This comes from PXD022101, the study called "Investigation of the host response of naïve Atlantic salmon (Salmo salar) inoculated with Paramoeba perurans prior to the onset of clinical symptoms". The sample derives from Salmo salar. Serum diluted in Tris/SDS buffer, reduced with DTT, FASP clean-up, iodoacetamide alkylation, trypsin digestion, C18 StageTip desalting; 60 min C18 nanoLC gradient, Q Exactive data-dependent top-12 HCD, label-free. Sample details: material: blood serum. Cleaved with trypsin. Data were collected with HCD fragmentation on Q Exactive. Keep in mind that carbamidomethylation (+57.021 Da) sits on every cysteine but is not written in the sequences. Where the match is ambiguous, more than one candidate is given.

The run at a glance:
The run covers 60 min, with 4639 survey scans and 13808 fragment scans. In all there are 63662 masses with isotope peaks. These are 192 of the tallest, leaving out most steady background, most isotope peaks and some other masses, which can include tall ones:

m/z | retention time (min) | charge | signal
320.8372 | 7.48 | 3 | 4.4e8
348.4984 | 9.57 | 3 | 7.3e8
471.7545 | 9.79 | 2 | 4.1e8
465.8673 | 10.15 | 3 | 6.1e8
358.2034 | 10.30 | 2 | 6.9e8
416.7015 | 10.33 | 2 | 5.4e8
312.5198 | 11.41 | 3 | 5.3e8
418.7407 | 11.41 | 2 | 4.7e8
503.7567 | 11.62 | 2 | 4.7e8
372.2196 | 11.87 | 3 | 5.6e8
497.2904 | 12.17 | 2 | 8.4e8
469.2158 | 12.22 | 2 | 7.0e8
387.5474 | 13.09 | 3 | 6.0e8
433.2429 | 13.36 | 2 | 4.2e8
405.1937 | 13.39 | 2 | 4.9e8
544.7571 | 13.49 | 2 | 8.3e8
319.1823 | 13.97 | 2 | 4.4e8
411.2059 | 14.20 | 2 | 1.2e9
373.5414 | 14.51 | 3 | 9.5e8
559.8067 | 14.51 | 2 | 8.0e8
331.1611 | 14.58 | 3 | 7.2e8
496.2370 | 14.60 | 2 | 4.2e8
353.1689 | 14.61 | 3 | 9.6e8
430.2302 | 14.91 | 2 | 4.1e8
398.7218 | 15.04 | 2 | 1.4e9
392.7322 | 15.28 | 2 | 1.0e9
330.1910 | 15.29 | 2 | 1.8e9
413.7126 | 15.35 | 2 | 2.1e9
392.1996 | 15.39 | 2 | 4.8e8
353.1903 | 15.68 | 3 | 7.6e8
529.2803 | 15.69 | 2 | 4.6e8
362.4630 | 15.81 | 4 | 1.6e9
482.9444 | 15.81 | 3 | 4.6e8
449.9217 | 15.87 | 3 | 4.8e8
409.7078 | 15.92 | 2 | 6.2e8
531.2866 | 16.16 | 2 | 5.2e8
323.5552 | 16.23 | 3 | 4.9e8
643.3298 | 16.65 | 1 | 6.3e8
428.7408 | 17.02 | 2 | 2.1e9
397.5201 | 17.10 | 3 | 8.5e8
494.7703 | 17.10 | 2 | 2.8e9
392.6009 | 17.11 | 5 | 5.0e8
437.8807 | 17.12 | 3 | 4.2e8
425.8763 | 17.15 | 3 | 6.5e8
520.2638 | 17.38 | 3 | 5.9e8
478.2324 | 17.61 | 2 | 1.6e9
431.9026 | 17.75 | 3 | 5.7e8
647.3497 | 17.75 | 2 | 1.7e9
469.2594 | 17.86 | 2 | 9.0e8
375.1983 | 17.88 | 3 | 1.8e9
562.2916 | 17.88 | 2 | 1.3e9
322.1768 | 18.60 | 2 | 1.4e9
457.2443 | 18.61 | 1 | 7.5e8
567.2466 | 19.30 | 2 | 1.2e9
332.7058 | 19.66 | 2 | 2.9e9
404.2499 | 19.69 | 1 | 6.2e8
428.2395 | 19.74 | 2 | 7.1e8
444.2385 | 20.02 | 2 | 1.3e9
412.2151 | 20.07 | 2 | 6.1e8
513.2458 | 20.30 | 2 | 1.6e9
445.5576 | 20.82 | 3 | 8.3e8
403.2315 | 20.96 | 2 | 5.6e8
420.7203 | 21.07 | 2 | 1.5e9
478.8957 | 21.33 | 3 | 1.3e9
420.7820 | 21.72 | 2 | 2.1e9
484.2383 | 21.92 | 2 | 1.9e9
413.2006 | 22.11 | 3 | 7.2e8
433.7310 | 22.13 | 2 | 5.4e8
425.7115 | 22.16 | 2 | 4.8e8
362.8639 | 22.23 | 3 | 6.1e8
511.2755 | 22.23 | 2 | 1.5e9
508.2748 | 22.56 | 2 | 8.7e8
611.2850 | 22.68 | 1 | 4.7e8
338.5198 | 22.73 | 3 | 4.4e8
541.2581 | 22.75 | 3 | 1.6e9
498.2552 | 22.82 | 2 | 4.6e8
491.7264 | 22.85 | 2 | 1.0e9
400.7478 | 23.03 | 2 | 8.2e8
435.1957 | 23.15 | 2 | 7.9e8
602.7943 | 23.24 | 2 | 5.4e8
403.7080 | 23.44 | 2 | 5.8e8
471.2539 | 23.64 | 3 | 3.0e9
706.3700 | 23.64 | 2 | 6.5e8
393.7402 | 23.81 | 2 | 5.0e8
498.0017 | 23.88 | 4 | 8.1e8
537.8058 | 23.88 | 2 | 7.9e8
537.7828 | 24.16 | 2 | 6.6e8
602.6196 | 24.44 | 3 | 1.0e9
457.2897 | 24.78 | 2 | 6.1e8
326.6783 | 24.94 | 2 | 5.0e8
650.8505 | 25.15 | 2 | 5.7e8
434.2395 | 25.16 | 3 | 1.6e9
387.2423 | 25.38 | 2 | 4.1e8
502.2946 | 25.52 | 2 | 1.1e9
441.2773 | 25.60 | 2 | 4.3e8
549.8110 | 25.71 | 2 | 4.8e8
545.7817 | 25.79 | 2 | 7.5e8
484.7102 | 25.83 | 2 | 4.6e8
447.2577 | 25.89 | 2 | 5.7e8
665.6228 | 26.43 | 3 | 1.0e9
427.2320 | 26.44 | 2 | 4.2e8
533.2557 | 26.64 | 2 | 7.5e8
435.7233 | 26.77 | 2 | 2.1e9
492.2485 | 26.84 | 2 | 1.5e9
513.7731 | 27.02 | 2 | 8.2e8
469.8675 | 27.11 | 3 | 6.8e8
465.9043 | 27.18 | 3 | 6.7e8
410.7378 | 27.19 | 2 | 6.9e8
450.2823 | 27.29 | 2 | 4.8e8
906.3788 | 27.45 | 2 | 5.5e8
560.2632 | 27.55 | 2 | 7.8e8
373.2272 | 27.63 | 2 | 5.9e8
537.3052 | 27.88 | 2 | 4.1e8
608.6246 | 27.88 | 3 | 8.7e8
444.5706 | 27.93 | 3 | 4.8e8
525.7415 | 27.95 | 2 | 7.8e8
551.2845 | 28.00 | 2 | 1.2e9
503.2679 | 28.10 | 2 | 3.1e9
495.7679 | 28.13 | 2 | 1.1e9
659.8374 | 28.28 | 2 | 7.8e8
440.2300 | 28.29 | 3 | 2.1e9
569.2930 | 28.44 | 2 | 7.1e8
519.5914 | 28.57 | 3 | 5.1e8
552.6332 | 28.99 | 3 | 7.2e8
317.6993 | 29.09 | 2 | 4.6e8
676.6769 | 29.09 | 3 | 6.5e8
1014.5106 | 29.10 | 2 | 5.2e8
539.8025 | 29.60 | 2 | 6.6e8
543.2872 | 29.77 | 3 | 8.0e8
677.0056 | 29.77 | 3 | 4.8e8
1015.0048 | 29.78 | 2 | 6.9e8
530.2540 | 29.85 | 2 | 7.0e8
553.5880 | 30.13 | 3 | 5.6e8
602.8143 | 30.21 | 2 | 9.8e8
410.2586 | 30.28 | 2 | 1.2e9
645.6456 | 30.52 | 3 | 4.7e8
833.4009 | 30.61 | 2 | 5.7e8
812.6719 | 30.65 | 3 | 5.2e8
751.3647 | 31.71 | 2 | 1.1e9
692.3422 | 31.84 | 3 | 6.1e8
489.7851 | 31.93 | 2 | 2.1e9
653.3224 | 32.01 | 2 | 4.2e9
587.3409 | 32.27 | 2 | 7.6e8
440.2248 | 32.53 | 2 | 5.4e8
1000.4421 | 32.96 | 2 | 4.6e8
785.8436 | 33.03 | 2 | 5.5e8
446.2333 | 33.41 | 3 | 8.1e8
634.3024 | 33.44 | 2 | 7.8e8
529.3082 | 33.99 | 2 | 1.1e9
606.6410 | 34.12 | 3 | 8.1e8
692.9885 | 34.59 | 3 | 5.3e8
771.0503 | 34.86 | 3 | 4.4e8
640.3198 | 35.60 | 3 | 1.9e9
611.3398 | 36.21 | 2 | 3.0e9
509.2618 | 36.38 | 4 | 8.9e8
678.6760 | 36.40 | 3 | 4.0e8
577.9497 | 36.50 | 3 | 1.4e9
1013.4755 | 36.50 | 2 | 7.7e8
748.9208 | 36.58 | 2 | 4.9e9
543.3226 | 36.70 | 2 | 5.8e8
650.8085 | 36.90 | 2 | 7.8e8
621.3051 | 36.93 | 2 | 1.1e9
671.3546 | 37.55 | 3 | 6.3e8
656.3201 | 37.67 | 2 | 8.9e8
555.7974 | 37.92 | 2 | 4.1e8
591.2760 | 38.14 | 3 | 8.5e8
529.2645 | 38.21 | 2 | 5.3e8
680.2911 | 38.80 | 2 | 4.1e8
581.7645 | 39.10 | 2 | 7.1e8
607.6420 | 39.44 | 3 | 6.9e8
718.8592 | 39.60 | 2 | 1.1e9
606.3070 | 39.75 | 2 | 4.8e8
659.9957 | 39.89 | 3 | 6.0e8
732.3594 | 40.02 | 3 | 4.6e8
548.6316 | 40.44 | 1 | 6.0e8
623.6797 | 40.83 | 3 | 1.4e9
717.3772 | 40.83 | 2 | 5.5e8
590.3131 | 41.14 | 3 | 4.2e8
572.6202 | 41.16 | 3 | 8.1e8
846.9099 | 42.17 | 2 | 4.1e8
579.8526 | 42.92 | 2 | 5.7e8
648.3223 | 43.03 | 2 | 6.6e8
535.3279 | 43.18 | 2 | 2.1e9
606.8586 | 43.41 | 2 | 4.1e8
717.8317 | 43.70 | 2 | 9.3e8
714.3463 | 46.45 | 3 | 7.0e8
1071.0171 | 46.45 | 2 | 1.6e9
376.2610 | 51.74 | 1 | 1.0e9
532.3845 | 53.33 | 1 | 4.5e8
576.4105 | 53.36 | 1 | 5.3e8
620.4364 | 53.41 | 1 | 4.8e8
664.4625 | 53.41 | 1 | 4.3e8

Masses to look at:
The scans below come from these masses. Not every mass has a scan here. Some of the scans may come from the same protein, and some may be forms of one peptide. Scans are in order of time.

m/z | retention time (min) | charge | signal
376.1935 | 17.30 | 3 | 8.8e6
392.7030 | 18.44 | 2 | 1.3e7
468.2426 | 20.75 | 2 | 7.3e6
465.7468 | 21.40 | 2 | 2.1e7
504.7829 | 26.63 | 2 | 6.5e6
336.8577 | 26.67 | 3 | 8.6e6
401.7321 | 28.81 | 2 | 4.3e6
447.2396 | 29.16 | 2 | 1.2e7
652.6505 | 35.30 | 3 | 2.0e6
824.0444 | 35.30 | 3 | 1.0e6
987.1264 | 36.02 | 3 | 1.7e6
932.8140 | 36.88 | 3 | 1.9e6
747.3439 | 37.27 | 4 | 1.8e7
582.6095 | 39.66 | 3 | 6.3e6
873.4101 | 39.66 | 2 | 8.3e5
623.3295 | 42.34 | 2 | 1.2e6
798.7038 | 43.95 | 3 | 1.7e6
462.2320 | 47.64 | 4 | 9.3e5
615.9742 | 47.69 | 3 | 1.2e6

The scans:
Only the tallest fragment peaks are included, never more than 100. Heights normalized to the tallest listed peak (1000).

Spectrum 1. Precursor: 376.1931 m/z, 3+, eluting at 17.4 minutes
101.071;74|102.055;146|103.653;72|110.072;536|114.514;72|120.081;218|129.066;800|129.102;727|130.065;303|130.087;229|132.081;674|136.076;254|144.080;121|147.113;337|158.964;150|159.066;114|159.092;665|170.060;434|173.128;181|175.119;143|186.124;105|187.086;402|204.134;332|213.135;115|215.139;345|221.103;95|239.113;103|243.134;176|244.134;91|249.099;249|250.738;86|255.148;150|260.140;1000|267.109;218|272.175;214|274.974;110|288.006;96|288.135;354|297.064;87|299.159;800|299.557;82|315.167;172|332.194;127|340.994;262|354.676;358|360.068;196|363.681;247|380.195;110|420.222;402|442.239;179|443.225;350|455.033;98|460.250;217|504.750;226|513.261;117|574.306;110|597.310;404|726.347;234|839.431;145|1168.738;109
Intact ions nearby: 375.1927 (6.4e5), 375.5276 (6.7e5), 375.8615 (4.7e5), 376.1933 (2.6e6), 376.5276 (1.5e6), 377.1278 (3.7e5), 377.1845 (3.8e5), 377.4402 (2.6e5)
Matched peaks:
101.071 Q immonium
102.055 E immonium
110.072 H immonium
129.102 y(1)-H2O
130.087 y(1)-NH3
147.113 y(1)
159.092 W immonium
186.124 y(2)-H2O
204.134 y(2)
215.139 LE-CO internal
239.113 EH-CO internal
243.134 LE internal
249.099 EH-H2O internal
260.140 a(2)
267.109 EH internal
288.135 b(2)
299.159 y(5)^2
315.167 y(3)-NH3
332.194 y(3)
354.676 y(6)-H2O^2
363.681 y(6)^2
380.195 LEH internal
420.222 y(7)^2
442.239 y(4)-H2O
443.225 y(4)-NH3
460.250 y(4)
504.750 y(8)-NH3^2
513.261 y(8)^2
597.310 y(5)
726.347 y(6)
839.431 y(7)
First choice: TWLEHQQGK (0.99)
From: Alpha-2-macroglobulin (LOC106612537, A0ABM3FAY5)

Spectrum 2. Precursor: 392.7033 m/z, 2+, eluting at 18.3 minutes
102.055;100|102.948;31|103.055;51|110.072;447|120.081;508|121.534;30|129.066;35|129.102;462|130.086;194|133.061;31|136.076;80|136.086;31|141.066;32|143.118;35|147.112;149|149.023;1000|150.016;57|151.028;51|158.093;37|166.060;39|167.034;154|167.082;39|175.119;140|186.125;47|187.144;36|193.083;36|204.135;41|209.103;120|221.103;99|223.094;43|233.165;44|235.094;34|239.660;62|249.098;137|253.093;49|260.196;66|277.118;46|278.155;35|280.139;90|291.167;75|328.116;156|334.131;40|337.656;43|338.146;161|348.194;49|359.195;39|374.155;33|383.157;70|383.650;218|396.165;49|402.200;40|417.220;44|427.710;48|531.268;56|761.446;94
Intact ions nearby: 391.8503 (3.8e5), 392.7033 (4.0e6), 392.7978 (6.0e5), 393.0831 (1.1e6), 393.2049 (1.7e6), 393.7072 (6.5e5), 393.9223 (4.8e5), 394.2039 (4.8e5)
Matched peaks: nothing assigned
First choice: not identified

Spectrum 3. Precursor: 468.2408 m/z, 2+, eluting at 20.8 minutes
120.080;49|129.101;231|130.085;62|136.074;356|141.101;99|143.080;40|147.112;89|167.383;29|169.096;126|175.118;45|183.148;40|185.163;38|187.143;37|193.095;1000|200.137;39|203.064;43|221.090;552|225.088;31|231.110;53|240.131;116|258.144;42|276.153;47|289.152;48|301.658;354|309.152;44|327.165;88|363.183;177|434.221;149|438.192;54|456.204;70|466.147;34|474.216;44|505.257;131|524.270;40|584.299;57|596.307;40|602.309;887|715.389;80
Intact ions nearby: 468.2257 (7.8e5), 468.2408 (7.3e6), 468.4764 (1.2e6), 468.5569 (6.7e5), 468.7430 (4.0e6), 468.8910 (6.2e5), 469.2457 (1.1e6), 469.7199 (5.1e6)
Matched peaks:
129.101 y(1)-H2O
130.085 y(1)-NH3
136.074 Y immonium
141.101 PA-CO internal
143.080 AA internal
147.112 y(1)
169.096 PA internal
193.095 a(2)
221.090 b(2)
240.131 PAA internal
258.144 y(2)-H2O
276.153 y(2)
301.658 y(6)^2
327.165 PAAS internal
363.183 y(3)
434.221 y(4)
456.204 PAASE internal
505.257 y(5)
584.299 y(6)-H2O
602.309 y(6)
715.389 y(7)
First choice: GYLPAASEK (0.90)
From: Betaine--homocysteine S-methyltransferase 1 (bhmt, B5DGE7)

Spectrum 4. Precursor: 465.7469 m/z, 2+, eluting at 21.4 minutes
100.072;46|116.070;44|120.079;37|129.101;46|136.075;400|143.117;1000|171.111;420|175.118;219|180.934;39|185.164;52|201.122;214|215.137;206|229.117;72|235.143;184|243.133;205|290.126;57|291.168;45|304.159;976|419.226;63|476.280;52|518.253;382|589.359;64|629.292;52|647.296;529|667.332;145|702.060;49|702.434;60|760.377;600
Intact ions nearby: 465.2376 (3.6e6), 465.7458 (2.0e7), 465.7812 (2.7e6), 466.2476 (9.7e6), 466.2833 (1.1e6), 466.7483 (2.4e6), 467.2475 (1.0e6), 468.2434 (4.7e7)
Matched peaks:
143.117 a(2)
171.111 b(2)
175.118 y(1)
201.122 EV-CO internal
215.137 IE-CO internal
229.117 EV internal
243.133 IE internal
304.159 y(2)
518.253 y(4)
647.296 y(5)
760.377 y(6)
First choice: AVIEVDER (0.99)
From: Protein Z-dependent protease inhibitor (serpina10b, A0A1S3SPJ9)

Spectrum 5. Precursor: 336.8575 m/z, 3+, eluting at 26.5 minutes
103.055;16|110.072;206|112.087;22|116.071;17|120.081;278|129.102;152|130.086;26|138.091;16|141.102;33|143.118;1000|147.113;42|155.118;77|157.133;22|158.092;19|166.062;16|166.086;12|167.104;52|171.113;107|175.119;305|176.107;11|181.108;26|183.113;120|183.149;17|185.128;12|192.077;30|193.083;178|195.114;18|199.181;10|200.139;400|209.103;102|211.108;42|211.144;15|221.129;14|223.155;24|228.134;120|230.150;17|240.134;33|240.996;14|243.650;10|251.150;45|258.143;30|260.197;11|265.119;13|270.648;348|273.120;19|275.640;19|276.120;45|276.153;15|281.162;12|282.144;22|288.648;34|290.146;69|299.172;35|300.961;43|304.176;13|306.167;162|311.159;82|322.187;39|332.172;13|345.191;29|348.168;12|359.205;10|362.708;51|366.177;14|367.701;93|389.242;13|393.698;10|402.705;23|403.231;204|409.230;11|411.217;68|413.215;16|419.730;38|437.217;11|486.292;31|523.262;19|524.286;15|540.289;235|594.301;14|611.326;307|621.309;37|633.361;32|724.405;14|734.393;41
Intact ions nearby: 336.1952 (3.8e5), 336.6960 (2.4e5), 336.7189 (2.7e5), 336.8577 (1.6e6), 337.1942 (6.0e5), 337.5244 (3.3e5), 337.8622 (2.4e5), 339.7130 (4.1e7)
Matched peaks:
110.072 H immonium
112.087 R-NH3 immonium
143.118 a(2)
157.133 LA-CO internal
158.092 y(1)-NH3
171.113 b(2)
175.119 y(1)
181.108 AH-CO internal
185.128 LA internal
200.139 LN-CO internal
209.103 AH internal
223.155 HL-CO internal
228.134 LN internal
251.150 HL internal
270.648 y(4)^2
273.120 y(2)-NH3
290.146 y(2)
299.172 NLA internal
306.167 y(5)^2
322.187 LAH internal
362.708 y(6)^2
366.177 HLD internal
403.231 y(3)
411.217 y(7)-NH3^2
419.730 y(7)^2
437.217 AHLD internal
523.262 y(4)-NH3
540.289 y(4)
594.301 y(5)-NH3
611.326 y(5)
724.405 y(6)
First choice: GLNLAHLDR (0.99)
From: Protein Z-dependent protease inhibitor (serpina10b, A0A1S3SPJ9)
Further peaks fit a co-eluting peptide: FTKFPLEK, charge 3, m/z 337.20; its peaks: y(1) 147.113, y(2) 276.153, y(3) 389.242, y(4) 486.292, b(4) 524.286, y(5) 633.361

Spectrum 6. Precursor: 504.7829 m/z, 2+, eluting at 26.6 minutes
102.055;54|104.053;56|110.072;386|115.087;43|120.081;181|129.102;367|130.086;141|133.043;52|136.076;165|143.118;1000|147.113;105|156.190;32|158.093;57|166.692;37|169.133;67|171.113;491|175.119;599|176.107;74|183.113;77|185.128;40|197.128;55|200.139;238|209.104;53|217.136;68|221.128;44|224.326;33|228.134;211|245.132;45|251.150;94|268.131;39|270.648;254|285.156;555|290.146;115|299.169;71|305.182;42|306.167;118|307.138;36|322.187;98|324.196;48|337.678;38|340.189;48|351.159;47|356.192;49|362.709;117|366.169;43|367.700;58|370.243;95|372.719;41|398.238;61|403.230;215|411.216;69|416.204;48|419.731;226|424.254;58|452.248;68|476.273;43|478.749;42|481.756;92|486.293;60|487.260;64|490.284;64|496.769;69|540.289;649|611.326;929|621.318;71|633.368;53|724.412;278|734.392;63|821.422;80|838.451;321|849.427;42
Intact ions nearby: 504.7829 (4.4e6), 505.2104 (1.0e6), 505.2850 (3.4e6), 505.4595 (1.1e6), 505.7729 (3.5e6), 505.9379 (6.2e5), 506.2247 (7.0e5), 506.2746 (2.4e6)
Same neutral mass as scan 5, in a different charge state and at about the same time. The peaks in common include scan 5's y(3), y(4), y(4)^2, y(5), y(5)^2, y(6), y(6)^2 and y(7)^2.
Matched peaks:
110.072 H immonium
143.118 a(2)
158.093 y(1)-NH3
171.113 b(2)
175.119 y(1)
185.128 LA internal
200.139 LN-CO internal
209.104 AH internal
228.134 LN internal
251.150 HL internal
268.131 b(3)-NH3
270.648 y(4)^2
285.156 b(3)
290.146 y(2)
299.169 NLA internal
306.167 y(5)^2
322.187 LAH internal
362.709 y(6)^2
370.243 a(4)
398.238 b(4)
403.230 y(3)
411.216 y(7)-NH3^2
419.731 y(7)^2
452.248 b(5)-NH3
476.273 y(8)^2
540.289 y(4)
611.326 y(5)
724.412 y(6)
821.422 y(7)-NH3
838.451 y(7)
First choice: GLNLAHLDR (0.99)
From: Protein Z-dependent protease inhibitor (serpina10b, A0A1S3SPJ9)

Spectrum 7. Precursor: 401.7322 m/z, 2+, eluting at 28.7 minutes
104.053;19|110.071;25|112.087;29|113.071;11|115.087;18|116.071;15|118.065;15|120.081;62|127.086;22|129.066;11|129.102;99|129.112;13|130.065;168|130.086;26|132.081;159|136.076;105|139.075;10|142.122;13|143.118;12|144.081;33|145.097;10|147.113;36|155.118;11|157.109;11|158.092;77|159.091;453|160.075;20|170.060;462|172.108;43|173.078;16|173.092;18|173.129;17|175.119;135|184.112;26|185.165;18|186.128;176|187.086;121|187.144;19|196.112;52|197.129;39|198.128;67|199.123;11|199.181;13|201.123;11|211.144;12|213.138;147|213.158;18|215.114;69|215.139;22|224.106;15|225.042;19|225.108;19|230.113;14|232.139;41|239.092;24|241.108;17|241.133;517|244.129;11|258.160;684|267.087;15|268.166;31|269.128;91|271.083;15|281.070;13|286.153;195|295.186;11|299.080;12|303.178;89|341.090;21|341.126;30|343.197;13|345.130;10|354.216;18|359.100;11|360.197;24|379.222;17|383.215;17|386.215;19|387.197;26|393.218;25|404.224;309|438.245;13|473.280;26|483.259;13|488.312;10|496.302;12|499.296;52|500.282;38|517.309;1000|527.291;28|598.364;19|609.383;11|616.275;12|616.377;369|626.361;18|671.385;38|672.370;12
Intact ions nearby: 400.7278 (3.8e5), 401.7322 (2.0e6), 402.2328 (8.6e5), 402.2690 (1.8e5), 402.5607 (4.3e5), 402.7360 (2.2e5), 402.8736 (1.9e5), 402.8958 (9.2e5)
Matched peaks:
112.087 R-NH3 immonium
129.066 AG internal
129.112 R immonium
145.097 TA-CO internal
157.109 y(1)-H2O
158.092 y(1)-NH3
159.091 W immonium
173.092 TA internal
175.119 y(1)
185.165 VL-CO internal
187.144 LT-CO internal
197.129 LT-H2O internal
213.158 VL internal
215.114 y(2)-NH3
215.139 LT internal
230.113 TAG internal
232.139 y(2)
258.160 a(2)
286.153 b(2)
303.178 y(3)
343.197 LTAG internal
386.215 y(4)-H2O
387.197 y(4)-NH3
393.218 precursor-NH3^2
404.224 y(4)
499.296 y(5)-H2O
500.282 b(4)
517.309 y(5)
598.364 y(6)-H2O
616.377 y(6)
First choice: WVLTAGR (0.99)
From: Haptoglobin-like (LOC106598822, A0A1S3R0A6)

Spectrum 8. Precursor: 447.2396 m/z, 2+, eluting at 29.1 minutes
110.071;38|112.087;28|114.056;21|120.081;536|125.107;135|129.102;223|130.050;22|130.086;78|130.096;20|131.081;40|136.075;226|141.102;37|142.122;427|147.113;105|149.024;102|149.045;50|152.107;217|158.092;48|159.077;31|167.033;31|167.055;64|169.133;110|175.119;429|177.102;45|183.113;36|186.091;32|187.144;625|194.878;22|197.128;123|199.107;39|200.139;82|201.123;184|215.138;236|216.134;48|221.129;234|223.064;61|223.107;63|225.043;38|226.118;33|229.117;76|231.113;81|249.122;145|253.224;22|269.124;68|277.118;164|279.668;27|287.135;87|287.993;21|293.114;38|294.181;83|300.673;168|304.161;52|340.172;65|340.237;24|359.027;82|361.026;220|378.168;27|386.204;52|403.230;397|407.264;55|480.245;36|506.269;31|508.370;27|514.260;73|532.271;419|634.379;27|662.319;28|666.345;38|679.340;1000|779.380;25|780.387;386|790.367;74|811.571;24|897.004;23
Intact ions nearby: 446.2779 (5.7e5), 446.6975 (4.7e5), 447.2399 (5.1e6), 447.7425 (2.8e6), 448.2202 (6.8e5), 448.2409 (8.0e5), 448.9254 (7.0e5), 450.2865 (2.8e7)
Matched peaks:
112.087 R-NH3 immonium
120.081 F immonium
158.092 y(1)-NH3
175.119 y(1)
187.144 a(2)
197.128 b(2)-H2O
201.123 EV-CO internal
215.138 b(2)
221.129 TF-CO internal
229.117 EV internal
231.113 TF-H2O internal
249.122 TF internal
277.118 FE internal
287.135 y(2)-NH3
304.161 y(2)
340.172 y(5)^2
378.168 TFE internal
386.204 y(3)-NH3
403.230 y(3)
514.260 y(4)-H2O
532.271 y(4)
662.319 y(5)-NH3
679.340 y(5)
780.387 y(6)
First choice: LTFEVER (0.99)
From: Protein Z-dependent protease inhibitor (serpina10b, A0A1S3SPJ9)

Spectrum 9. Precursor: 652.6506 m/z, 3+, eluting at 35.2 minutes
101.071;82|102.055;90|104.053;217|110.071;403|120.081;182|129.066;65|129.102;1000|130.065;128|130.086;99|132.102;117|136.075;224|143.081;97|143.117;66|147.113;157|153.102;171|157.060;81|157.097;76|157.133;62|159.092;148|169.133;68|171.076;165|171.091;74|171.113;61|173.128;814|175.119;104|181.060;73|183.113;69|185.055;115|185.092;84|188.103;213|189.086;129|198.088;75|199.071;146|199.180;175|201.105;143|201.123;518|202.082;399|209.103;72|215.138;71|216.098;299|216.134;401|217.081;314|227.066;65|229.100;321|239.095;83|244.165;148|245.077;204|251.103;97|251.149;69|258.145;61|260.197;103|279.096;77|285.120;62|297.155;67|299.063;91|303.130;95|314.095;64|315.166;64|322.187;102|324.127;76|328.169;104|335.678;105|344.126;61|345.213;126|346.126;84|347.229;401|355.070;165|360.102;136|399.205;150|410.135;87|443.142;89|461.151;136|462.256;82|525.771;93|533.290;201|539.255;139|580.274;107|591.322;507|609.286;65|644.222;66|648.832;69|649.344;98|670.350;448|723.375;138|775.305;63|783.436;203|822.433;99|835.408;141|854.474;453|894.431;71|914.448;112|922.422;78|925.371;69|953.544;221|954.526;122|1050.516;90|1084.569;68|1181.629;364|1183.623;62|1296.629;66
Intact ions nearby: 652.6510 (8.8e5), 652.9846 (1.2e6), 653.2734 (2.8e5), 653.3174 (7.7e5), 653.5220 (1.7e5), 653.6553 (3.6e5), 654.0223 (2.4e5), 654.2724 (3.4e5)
Matched peaks:
102.055 E immonium
104.053 M immonium
110.071 H immonium
132.102 y(1)
173.128 a(2)
183.113 b(2)-H2O
201.123 b(2)
258.145 y(5)-H2O^2
260.197 y(2)
285.120 SNT-H2O internal
297.155 b(3)-H2O
303.130 SNT internal
315.166 b(3)
322.187 AIH internal
324.127 HAD internal
328.169 PMV internal
335.678 y(6)^2
344.126 DPM internal
346.126 TDE internal
347.229 y(3)
360.102 DED internal
399.205 PMVA internal
461.151 TDED internal
462.256 y(4)
533.290 y(5)
591.322 y(11)^2
648.832 y(12)^2
670.350 y(6)
775.305 b(7)
783.436 y(7)
854.474 y(8)
953.544 y(9)
1084.569 y(10)
1181.629 y(11)
First choice: ISNTDEDPMVAIHADSKL (0.99)
From: Alpha-amylase (LOC100136478, A0ABM3EGJ1)

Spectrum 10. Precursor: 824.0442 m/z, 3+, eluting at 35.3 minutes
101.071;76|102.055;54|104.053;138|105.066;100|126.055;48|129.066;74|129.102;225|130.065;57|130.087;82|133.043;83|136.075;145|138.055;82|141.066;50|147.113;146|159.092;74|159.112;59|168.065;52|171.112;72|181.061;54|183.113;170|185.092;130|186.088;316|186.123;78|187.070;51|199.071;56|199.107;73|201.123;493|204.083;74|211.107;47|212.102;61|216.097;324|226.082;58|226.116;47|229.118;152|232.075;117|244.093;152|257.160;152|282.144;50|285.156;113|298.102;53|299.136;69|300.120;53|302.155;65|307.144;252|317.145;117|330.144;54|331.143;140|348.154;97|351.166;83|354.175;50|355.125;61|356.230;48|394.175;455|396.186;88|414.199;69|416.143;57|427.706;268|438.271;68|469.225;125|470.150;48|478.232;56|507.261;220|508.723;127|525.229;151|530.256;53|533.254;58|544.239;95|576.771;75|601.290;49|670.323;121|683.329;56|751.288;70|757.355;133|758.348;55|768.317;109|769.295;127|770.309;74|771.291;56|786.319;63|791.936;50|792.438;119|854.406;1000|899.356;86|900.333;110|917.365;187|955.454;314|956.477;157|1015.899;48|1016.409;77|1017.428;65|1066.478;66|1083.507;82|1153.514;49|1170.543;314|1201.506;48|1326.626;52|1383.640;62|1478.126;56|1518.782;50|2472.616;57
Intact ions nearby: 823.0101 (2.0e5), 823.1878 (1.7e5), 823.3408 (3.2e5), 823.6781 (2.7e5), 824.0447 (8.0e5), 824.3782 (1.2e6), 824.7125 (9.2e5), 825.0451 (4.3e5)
Matched peaks:
101.071 Q immonium
102.055 a(1)
104.053 M immonium
129.066 AG internal
129.102 y(1)-H2O
130.087 y(1)-NH3
133.043 C(cam) immonium
136.075 Y immonium
147.113 y(1)
171.112 VA internal
185.092 PS internal
186.088 AN internal
187.070 EG internal
199.107 TP internal
201.123 a(2)
211.107 b(2)-H2O
216.097 SQ internal
226.082 NE-H2O internal
229.118 b(2)
244.093 NE internal
282.144 b(3)-H2O
285.156 VAN internal
299.136 SQT-H2O internal
302.155 AMV internal
307.144 y(2)
317.145 SQT internal
330.144 PSY-H2O internal
348.154 PSY internal
394.175 y(3)
396.186 b(4)-H2O
414.199 b(4)
416.143 NEGD internal
427.706 y(7)^2
469.225 y(8)-H2O^2
478.232 y(8)^2
507.261 y(4)
525.229 b(5)-H2O
533.254 y(9)-H2O^2
576.771 y(10)-H2O^2
670.323 y(5)
683.329 y(13)-H2O^2
757.355 y(6)
768.317 b(8)-H2O
769.295 b(8)-NH3
786.319 b(8)
854.406 y(7)
899.356 b(9)-H2O
900.333 b(9)-NH3
917.365 b(9)
955.454 y(8)
1066.478 y(9)-NH3
1083.507 y(9)
1153.514 y(10)-NH3
1170.543 y(10)
1201.506 b(13)
1326.626 y(12)
1383.640 y(13)
First choice: EVANEGDAMVAGGVSQTPSYLSCK (0.99)
From: Betaine--homocysteine S-methyltransferase 1 (bhmt, B5DGE7)

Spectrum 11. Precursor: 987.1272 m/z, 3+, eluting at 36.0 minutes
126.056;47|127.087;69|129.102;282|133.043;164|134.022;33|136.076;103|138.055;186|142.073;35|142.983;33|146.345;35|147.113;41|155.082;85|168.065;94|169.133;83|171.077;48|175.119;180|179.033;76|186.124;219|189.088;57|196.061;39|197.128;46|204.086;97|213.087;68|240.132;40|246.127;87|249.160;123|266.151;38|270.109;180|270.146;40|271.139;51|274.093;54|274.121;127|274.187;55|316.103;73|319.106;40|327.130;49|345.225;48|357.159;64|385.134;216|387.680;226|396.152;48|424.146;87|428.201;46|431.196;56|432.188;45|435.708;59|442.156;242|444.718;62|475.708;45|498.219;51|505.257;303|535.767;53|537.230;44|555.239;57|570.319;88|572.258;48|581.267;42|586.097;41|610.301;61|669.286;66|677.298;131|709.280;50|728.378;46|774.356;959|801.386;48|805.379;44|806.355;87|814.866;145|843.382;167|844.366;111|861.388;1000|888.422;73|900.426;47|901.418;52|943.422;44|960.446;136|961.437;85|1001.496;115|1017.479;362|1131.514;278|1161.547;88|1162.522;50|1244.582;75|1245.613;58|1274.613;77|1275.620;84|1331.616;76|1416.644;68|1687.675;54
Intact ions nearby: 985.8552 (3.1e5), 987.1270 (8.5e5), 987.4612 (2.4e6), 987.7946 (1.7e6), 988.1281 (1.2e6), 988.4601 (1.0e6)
Matched peaks:
127.087 GP-CO internal
133.043 C(cam) immonium
155.082 GP internal
169.133 PV-CO internal
171.077 b(2)-H2O
175.119 y(1)
186.124 GK internal
189.088 b(2)
197.128 PV internal
213.087 PD internal
246.127 LC-CO internal
270.109 GPD internal
271.139 NGV internal
274.121 LC internal
274.187 y(2)
319.106 CAS internal
327.130 GPDG internal
345.225 y(3)
357.159 PVC internal
385.134 PDGD internal
387.680 y(7)^2
431.196 y(8)^2
432.188 CASL internal
435.708 b(9)-H2O^2
444.718 b(9)^2
498.219 PDGDL internal
505.257 y(4)
570.319 b(6)
572.258 b(11)-H2O^2
581.267 b(11)^2
677.298 y(6)
774.356 y(7)
801.386 b(8)
806.355 y(16)-NH3^2
814.866 y(16)^2
843.382 y(17)^2
844.366 y(8)-NH3
861.388 y(8)
888.422 b(9)
943.422 y(9)-NH3
960.446 y(9)
1001.496 b(10)
1017.479 y(10)
1131.514 y(11)
1161.547 b(11)
1244.582 y(12)
1274.613 b(12)
1275.620 b(12) isotope
1416.644 y(14)
First choice: TSGKPVCASLCIGPDGDLNGVSPGDCAVR (0.99)
From: Betaine--homocysteine S-methyltransferase 1 (bhmt, B5DGE7)

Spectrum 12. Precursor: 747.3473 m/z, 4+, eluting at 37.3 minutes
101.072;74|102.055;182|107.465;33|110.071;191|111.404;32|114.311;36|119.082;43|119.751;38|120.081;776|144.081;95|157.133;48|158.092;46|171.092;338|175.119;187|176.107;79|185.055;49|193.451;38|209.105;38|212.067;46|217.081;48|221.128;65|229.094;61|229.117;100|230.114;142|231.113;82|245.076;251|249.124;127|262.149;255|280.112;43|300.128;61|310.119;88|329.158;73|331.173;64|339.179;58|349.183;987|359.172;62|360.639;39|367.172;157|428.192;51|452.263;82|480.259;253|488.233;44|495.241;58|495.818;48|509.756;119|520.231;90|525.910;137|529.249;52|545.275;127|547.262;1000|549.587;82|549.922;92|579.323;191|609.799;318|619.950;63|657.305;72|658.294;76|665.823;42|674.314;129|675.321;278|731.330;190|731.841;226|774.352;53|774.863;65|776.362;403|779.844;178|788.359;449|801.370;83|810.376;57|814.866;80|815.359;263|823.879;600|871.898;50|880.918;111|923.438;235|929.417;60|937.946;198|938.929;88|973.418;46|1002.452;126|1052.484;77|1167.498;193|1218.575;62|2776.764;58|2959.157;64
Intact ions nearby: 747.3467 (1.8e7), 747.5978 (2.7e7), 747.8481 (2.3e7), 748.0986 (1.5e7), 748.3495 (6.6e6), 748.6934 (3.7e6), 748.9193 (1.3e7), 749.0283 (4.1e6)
Matched peaks: nothing assigned
First choice: none found

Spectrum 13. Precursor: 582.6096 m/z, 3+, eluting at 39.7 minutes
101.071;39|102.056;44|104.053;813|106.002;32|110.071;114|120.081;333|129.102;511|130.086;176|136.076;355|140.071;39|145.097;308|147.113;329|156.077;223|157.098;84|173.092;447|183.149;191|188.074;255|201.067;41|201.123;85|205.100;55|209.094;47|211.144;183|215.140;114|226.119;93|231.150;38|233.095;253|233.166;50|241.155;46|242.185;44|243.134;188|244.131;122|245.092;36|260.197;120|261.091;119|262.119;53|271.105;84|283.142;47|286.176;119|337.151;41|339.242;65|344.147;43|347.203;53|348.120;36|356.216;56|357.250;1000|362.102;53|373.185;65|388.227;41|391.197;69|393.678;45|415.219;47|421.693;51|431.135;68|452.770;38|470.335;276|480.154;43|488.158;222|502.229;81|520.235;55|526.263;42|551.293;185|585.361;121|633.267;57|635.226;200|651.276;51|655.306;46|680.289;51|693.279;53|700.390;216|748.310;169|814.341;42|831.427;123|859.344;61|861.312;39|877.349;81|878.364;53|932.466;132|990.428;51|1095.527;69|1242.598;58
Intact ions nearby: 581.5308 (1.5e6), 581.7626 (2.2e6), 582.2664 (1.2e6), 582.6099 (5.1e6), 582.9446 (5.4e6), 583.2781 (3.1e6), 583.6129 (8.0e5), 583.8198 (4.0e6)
Matched peaks:
102.056 E immonium
104.053 M immonium
120.081 F immonium
129.102 y(1)-H2O
130.086 y(1)-NH3
136.076 Y immonium
147.113 y(1)
183.149 IP-CO internal
211.144 IP internal
233.095 a(2)
242.185 y(2)-H2O
244.131 DK internal
260.197 y(2)
261.091 b(2)
339.242 y(3)-H2O
344.147 DDI internal
348.120 a(3)
357.250 y(3)
362.102 MDD internal
391.197 DKF internal
470.335 y(4)
585.361 y(5)
633.267 b(5)-H2O
651.276 b(5)
700.390 y(6)
814.341 b(6)
831.427 y(7)
932.466 y(8)
1095.527 y(9)
1242.598 y(10)
First choice: MEDKFYTMDDIPLK (0.99)
From: Protein Z-dependent protease inhibitor (serpina10b, A0A1S3SPJ9)
Further peaks fit a co-eluting peptide: TALELFGCDH, charge 2, m/z 581.76; its peaks: y(1) 156.077, b(2) 173.092, y(2) 271.105, b(3) 286.176, b(4) 415.219, y(3) 431.135, y(4) 488.158, y(5) 635.226, y(6) 748.310, y(7) 877.349

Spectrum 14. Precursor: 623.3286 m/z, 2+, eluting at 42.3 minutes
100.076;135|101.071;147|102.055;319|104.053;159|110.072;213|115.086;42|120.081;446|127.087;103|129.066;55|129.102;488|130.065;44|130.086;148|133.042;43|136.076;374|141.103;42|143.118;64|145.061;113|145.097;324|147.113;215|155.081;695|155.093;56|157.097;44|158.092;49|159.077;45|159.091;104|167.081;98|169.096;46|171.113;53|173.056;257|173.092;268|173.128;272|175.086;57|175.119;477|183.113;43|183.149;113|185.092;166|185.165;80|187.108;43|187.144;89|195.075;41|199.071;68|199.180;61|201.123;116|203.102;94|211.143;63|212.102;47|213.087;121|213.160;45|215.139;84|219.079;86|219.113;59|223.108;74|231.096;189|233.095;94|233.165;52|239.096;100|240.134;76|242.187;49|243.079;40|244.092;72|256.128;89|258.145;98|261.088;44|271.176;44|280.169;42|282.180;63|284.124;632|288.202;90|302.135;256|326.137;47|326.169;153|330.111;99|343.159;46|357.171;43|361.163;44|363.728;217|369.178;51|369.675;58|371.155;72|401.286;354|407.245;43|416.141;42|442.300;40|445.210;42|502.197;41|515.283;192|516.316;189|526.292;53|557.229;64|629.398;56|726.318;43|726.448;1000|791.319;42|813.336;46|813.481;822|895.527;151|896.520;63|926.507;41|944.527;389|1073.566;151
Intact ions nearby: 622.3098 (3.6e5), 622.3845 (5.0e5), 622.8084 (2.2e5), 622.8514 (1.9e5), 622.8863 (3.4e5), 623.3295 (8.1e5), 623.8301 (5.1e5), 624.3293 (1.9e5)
Matched peaks:
102.055 E immonium
104.053 M immonium
145.097 a(2)
155.081 b(2)-H2O
157.097 SP-CO internal
158.092 y(1)-NH3
167.081 SP-H2O internal
173.092 b(2)
175.119 y(1)
183.149 PI-CO internal
185.092 SP internal
203.102 TE-CO internal
211.143 PI internal
213.087 TE-H2O internal
219.079 MS internal
231.096 TE internal
233.095 EM-CO internal
243.079 EM-H2O internal
261.088 EM internal
271.176 y(2)-NH3
284.124 b(3)-H2O
288.202 y(2)
302.135 b(3)
326.169 PID internal
363.728 y(6)^2
401.286 y(3)
407.245 y(7)^2
502.197 b(5)-H2O
516.316 y(4)
629.398 y(5)
726.448 y(6)
813.481 y(7)
926.507 y(8)-H2O
944.527 y(8)
1073.566 y(9)
First choice: ATEMSPIDILR (0.99)
From: Metalloendopeptidase (HCE1, B5XCQ9)
Further peaks fit a co-eluting peptide: DGAGDVAFIKPLAVPAAEK, charge 3, m/z 623.68; its peaks: y(1) 147.113, b(2) 173.056, b(3) 244.092, b(5) 416.141, y(5) 515.283, y(9) 895.527

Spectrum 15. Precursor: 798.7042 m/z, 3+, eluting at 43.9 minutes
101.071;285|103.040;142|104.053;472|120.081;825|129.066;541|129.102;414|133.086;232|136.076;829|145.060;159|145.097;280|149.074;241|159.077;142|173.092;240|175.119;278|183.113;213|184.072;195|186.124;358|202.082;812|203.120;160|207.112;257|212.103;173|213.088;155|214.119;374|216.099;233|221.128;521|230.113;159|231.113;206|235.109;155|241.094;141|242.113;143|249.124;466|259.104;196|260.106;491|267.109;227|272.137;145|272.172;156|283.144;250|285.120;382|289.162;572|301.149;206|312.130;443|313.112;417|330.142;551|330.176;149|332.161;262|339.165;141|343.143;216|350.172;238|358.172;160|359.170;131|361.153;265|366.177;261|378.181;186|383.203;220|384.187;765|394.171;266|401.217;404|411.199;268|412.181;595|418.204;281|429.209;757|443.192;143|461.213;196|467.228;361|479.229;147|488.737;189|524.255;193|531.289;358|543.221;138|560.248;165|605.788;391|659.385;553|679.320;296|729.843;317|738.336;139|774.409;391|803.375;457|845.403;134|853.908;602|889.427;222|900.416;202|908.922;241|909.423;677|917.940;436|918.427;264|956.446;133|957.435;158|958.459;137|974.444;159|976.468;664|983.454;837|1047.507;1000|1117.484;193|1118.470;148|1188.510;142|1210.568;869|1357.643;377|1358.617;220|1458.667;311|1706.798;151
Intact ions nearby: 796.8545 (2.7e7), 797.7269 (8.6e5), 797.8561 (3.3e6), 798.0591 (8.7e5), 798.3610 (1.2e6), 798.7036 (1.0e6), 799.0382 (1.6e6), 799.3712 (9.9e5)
Matched peaks:
101.071 a(2)
104.053 M immonium
120.081 F immonium
129.066 b(2)
136.076 Y immonium
145.060 GS internal
159.077 AS internal
175.119 y(1)
184.072 SN-H2O internal
186.124 NV-CO internal
202.082 SN internal
207.112 YA-CO internal
212.103 QT-H2O internal
214.119 NV internal
216.099 b(3)
221.128 TF-CO internal
230.113 QT internal
231.113 TF-H2O internal
235.109 YA internal
241.094 GSN-H2O internal
249.124 TF internal
259.104 GSN internal
260.106 MQ internal
272.137 y(2)-NH3
289.162 y(2)
301.149 SNV internal
312.130 b(4)-H2O
313.112 b(4)-NH3
330.142 b(4)
332.161 TFT-H2O internal
343.143 MQT-H2O internal
350.172 TFT internal
358.172 GSNV internal
361.153 MQT internal
401.217 a(5)
411.199 b(5)-H2O
412.181 b(5)-NH3
418.204 y(3)
429.209 b(5)
488.737 y(8)^2
524.255 y(9)^2
531.289 y(4)
543.221 b(6)-NH3
560.248 b(6)
605.788 y(10)^2
659.385 y(5)
679.320 y(11)^2
729.843 y(12)^2
774.409 y(6)
803.375 y(13)^2
845.403 y(14)-NH3^2
853.908 y(14)^2
889.427 y(7)
908.922 y(15)-H2O^2
909.423 y(15)-NH3^2
917.940 y(15)^2
958.459 y(8)-H2O
974.444 y(16)-H2O^2
976.468 y(8)
983.454 y(16)^2
1047.507 y(9)
1210.568 y(10)
1357.643 y(11)
1458.667 y(12)
1706.798 y(14)
First choice: AGSNVMQTFTFYASDDKLENR (0.99)
From: Betaine--homocysteine S-methyltransferase 1 (bhmt, B5DGE7)

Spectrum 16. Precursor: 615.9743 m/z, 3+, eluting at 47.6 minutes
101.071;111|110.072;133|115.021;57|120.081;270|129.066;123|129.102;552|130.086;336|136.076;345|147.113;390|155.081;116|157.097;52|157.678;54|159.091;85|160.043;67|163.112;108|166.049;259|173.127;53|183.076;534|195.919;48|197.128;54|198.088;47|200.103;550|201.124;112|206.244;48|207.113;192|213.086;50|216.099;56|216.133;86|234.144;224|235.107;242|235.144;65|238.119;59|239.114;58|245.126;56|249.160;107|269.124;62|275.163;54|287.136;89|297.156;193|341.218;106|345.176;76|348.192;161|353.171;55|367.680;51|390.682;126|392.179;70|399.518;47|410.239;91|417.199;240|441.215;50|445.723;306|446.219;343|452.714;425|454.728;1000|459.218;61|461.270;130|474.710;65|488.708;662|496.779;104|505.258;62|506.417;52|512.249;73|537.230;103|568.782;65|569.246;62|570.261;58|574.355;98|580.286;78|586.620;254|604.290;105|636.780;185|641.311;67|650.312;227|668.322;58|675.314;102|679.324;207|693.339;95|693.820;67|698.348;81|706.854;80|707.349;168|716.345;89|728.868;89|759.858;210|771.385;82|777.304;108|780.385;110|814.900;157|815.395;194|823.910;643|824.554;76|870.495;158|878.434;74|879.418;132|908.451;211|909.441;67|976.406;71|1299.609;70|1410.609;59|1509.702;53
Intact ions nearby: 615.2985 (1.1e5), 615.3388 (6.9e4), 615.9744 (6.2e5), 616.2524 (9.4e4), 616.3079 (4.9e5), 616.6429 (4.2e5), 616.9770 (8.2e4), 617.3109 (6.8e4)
Matched peaks:
101.071 Q immonium
120.081 F immonium
129.102 y(1)-H2O
130.086 y(1)-NH3
136.076 Y immonium
147.113 y(1)
183.076 b(2)-NH3
200.103 b(2)
216.133 y(2)-H2O
234.144 y(2)
269.124 b(3)-H2O
287.136 b(3)
297.156 PAQ internal
341.218 QIV internal
345.176 y(3)-NH3
348.192 SFI internal
410.239 PAQI internal
461.270 y(4)
512.249 y(9)^2
568.782 y(10)^2
574.355 y(5)
641.311 y(11)-H2O^2
650.312 y(11)^2
698.348 y(12)-NH3^2
706.854 y(12)^2
771.385 y(13)-H2O^2
780.385 y(13)^2
814.900 y(14)-H2O^2
815.395 y(14)-NH3^2
823.910 y(14)^2
870.495 y(8)
879.418 y(15)-NH3^2
976.406 b(8)
1299.609 y(11)
First choice: AQSFIYIDPAQIVQSK plus a potassium ion in place of a proton (+37.956 Da), site not determined (0.90)
From: Alpha-2-macroglobulin (LOC106612537, A0ABM3FAY5)

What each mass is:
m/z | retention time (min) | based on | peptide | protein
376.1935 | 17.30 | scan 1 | TWLEHQQGK | Alpha-2-macroglobulin (A0ABM3FAY5)
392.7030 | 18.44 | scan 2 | not assigned | -
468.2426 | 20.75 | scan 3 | GYLPAASEK | bhmt
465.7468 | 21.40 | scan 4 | AVIEVDER | serpina10b
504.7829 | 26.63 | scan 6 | GLNLAHLDR | serpina10b
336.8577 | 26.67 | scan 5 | GLNLAHLDR | serpina10b
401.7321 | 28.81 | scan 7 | WVLTAGR | Haptoglobin-like (A0A1S3R0A6)
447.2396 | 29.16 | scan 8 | LTFEVER | serpina10b
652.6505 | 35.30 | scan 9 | ISNTDEDPMVAIHADSKL | Alpha-amylase (A0ABM3EGJ1)
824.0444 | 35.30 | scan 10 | EVANEGDAMVAGGVSQTPSYLSCK | bhmt
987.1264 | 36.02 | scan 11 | TSGKPVCASLCIGPDGDLNGVSPGDCAVR | bhmt
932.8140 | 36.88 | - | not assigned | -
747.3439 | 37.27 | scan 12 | not assigned | -
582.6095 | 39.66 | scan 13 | MEDKFYTMDDIPLK | serpina10b
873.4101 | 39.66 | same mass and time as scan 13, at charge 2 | MEDKFYTMDDIPLK | serpina10b
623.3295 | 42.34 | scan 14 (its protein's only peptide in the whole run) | ATEMSPIDILR | HCE1 (rests on one peptide)
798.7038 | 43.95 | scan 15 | AGSNVMQTFTFYASDDKLENR | bhmt
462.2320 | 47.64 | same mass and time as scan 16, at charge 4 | AQSFIYIDPAQIVQSK with a potassium ion in place of a proton (+37.956 Da); the site is not settled | Alpha-2-macroglobulin (A0ABM3FAY5)
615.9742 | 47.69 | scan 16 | AQSFIYIDPAQIVQSK with a potassium ion in place of a proton (+37.956 Da) (unlocalised) | Alpha-2-macroglobulin (A0ABM3FAY5)

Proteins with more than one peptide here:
- Scans 1 and 16: 2 peptides of Alpha-2-macroglobulin (LOC106612537, A0ABM3FAY5). These scans cover residues 1073-1097 of its 1472 residues.
- Scans 3, 10, 11 and 15: 4 peptides of Betaine--homocysteine S-methyltransferase 1 (bhmt, B5DGE7). These scans cover residues 63-83, 104-127, 171-199 and 314-322 of its 400 residues.
- Scans 4, 5, 6, 8 and 13: 4 peptides of Protein Z-dependent protease inhibitor (serpina10b, A0A1S3SPJ9). These scans cover residues 84-92, 128-134, 230-243 and 344-351 of its 402 residues.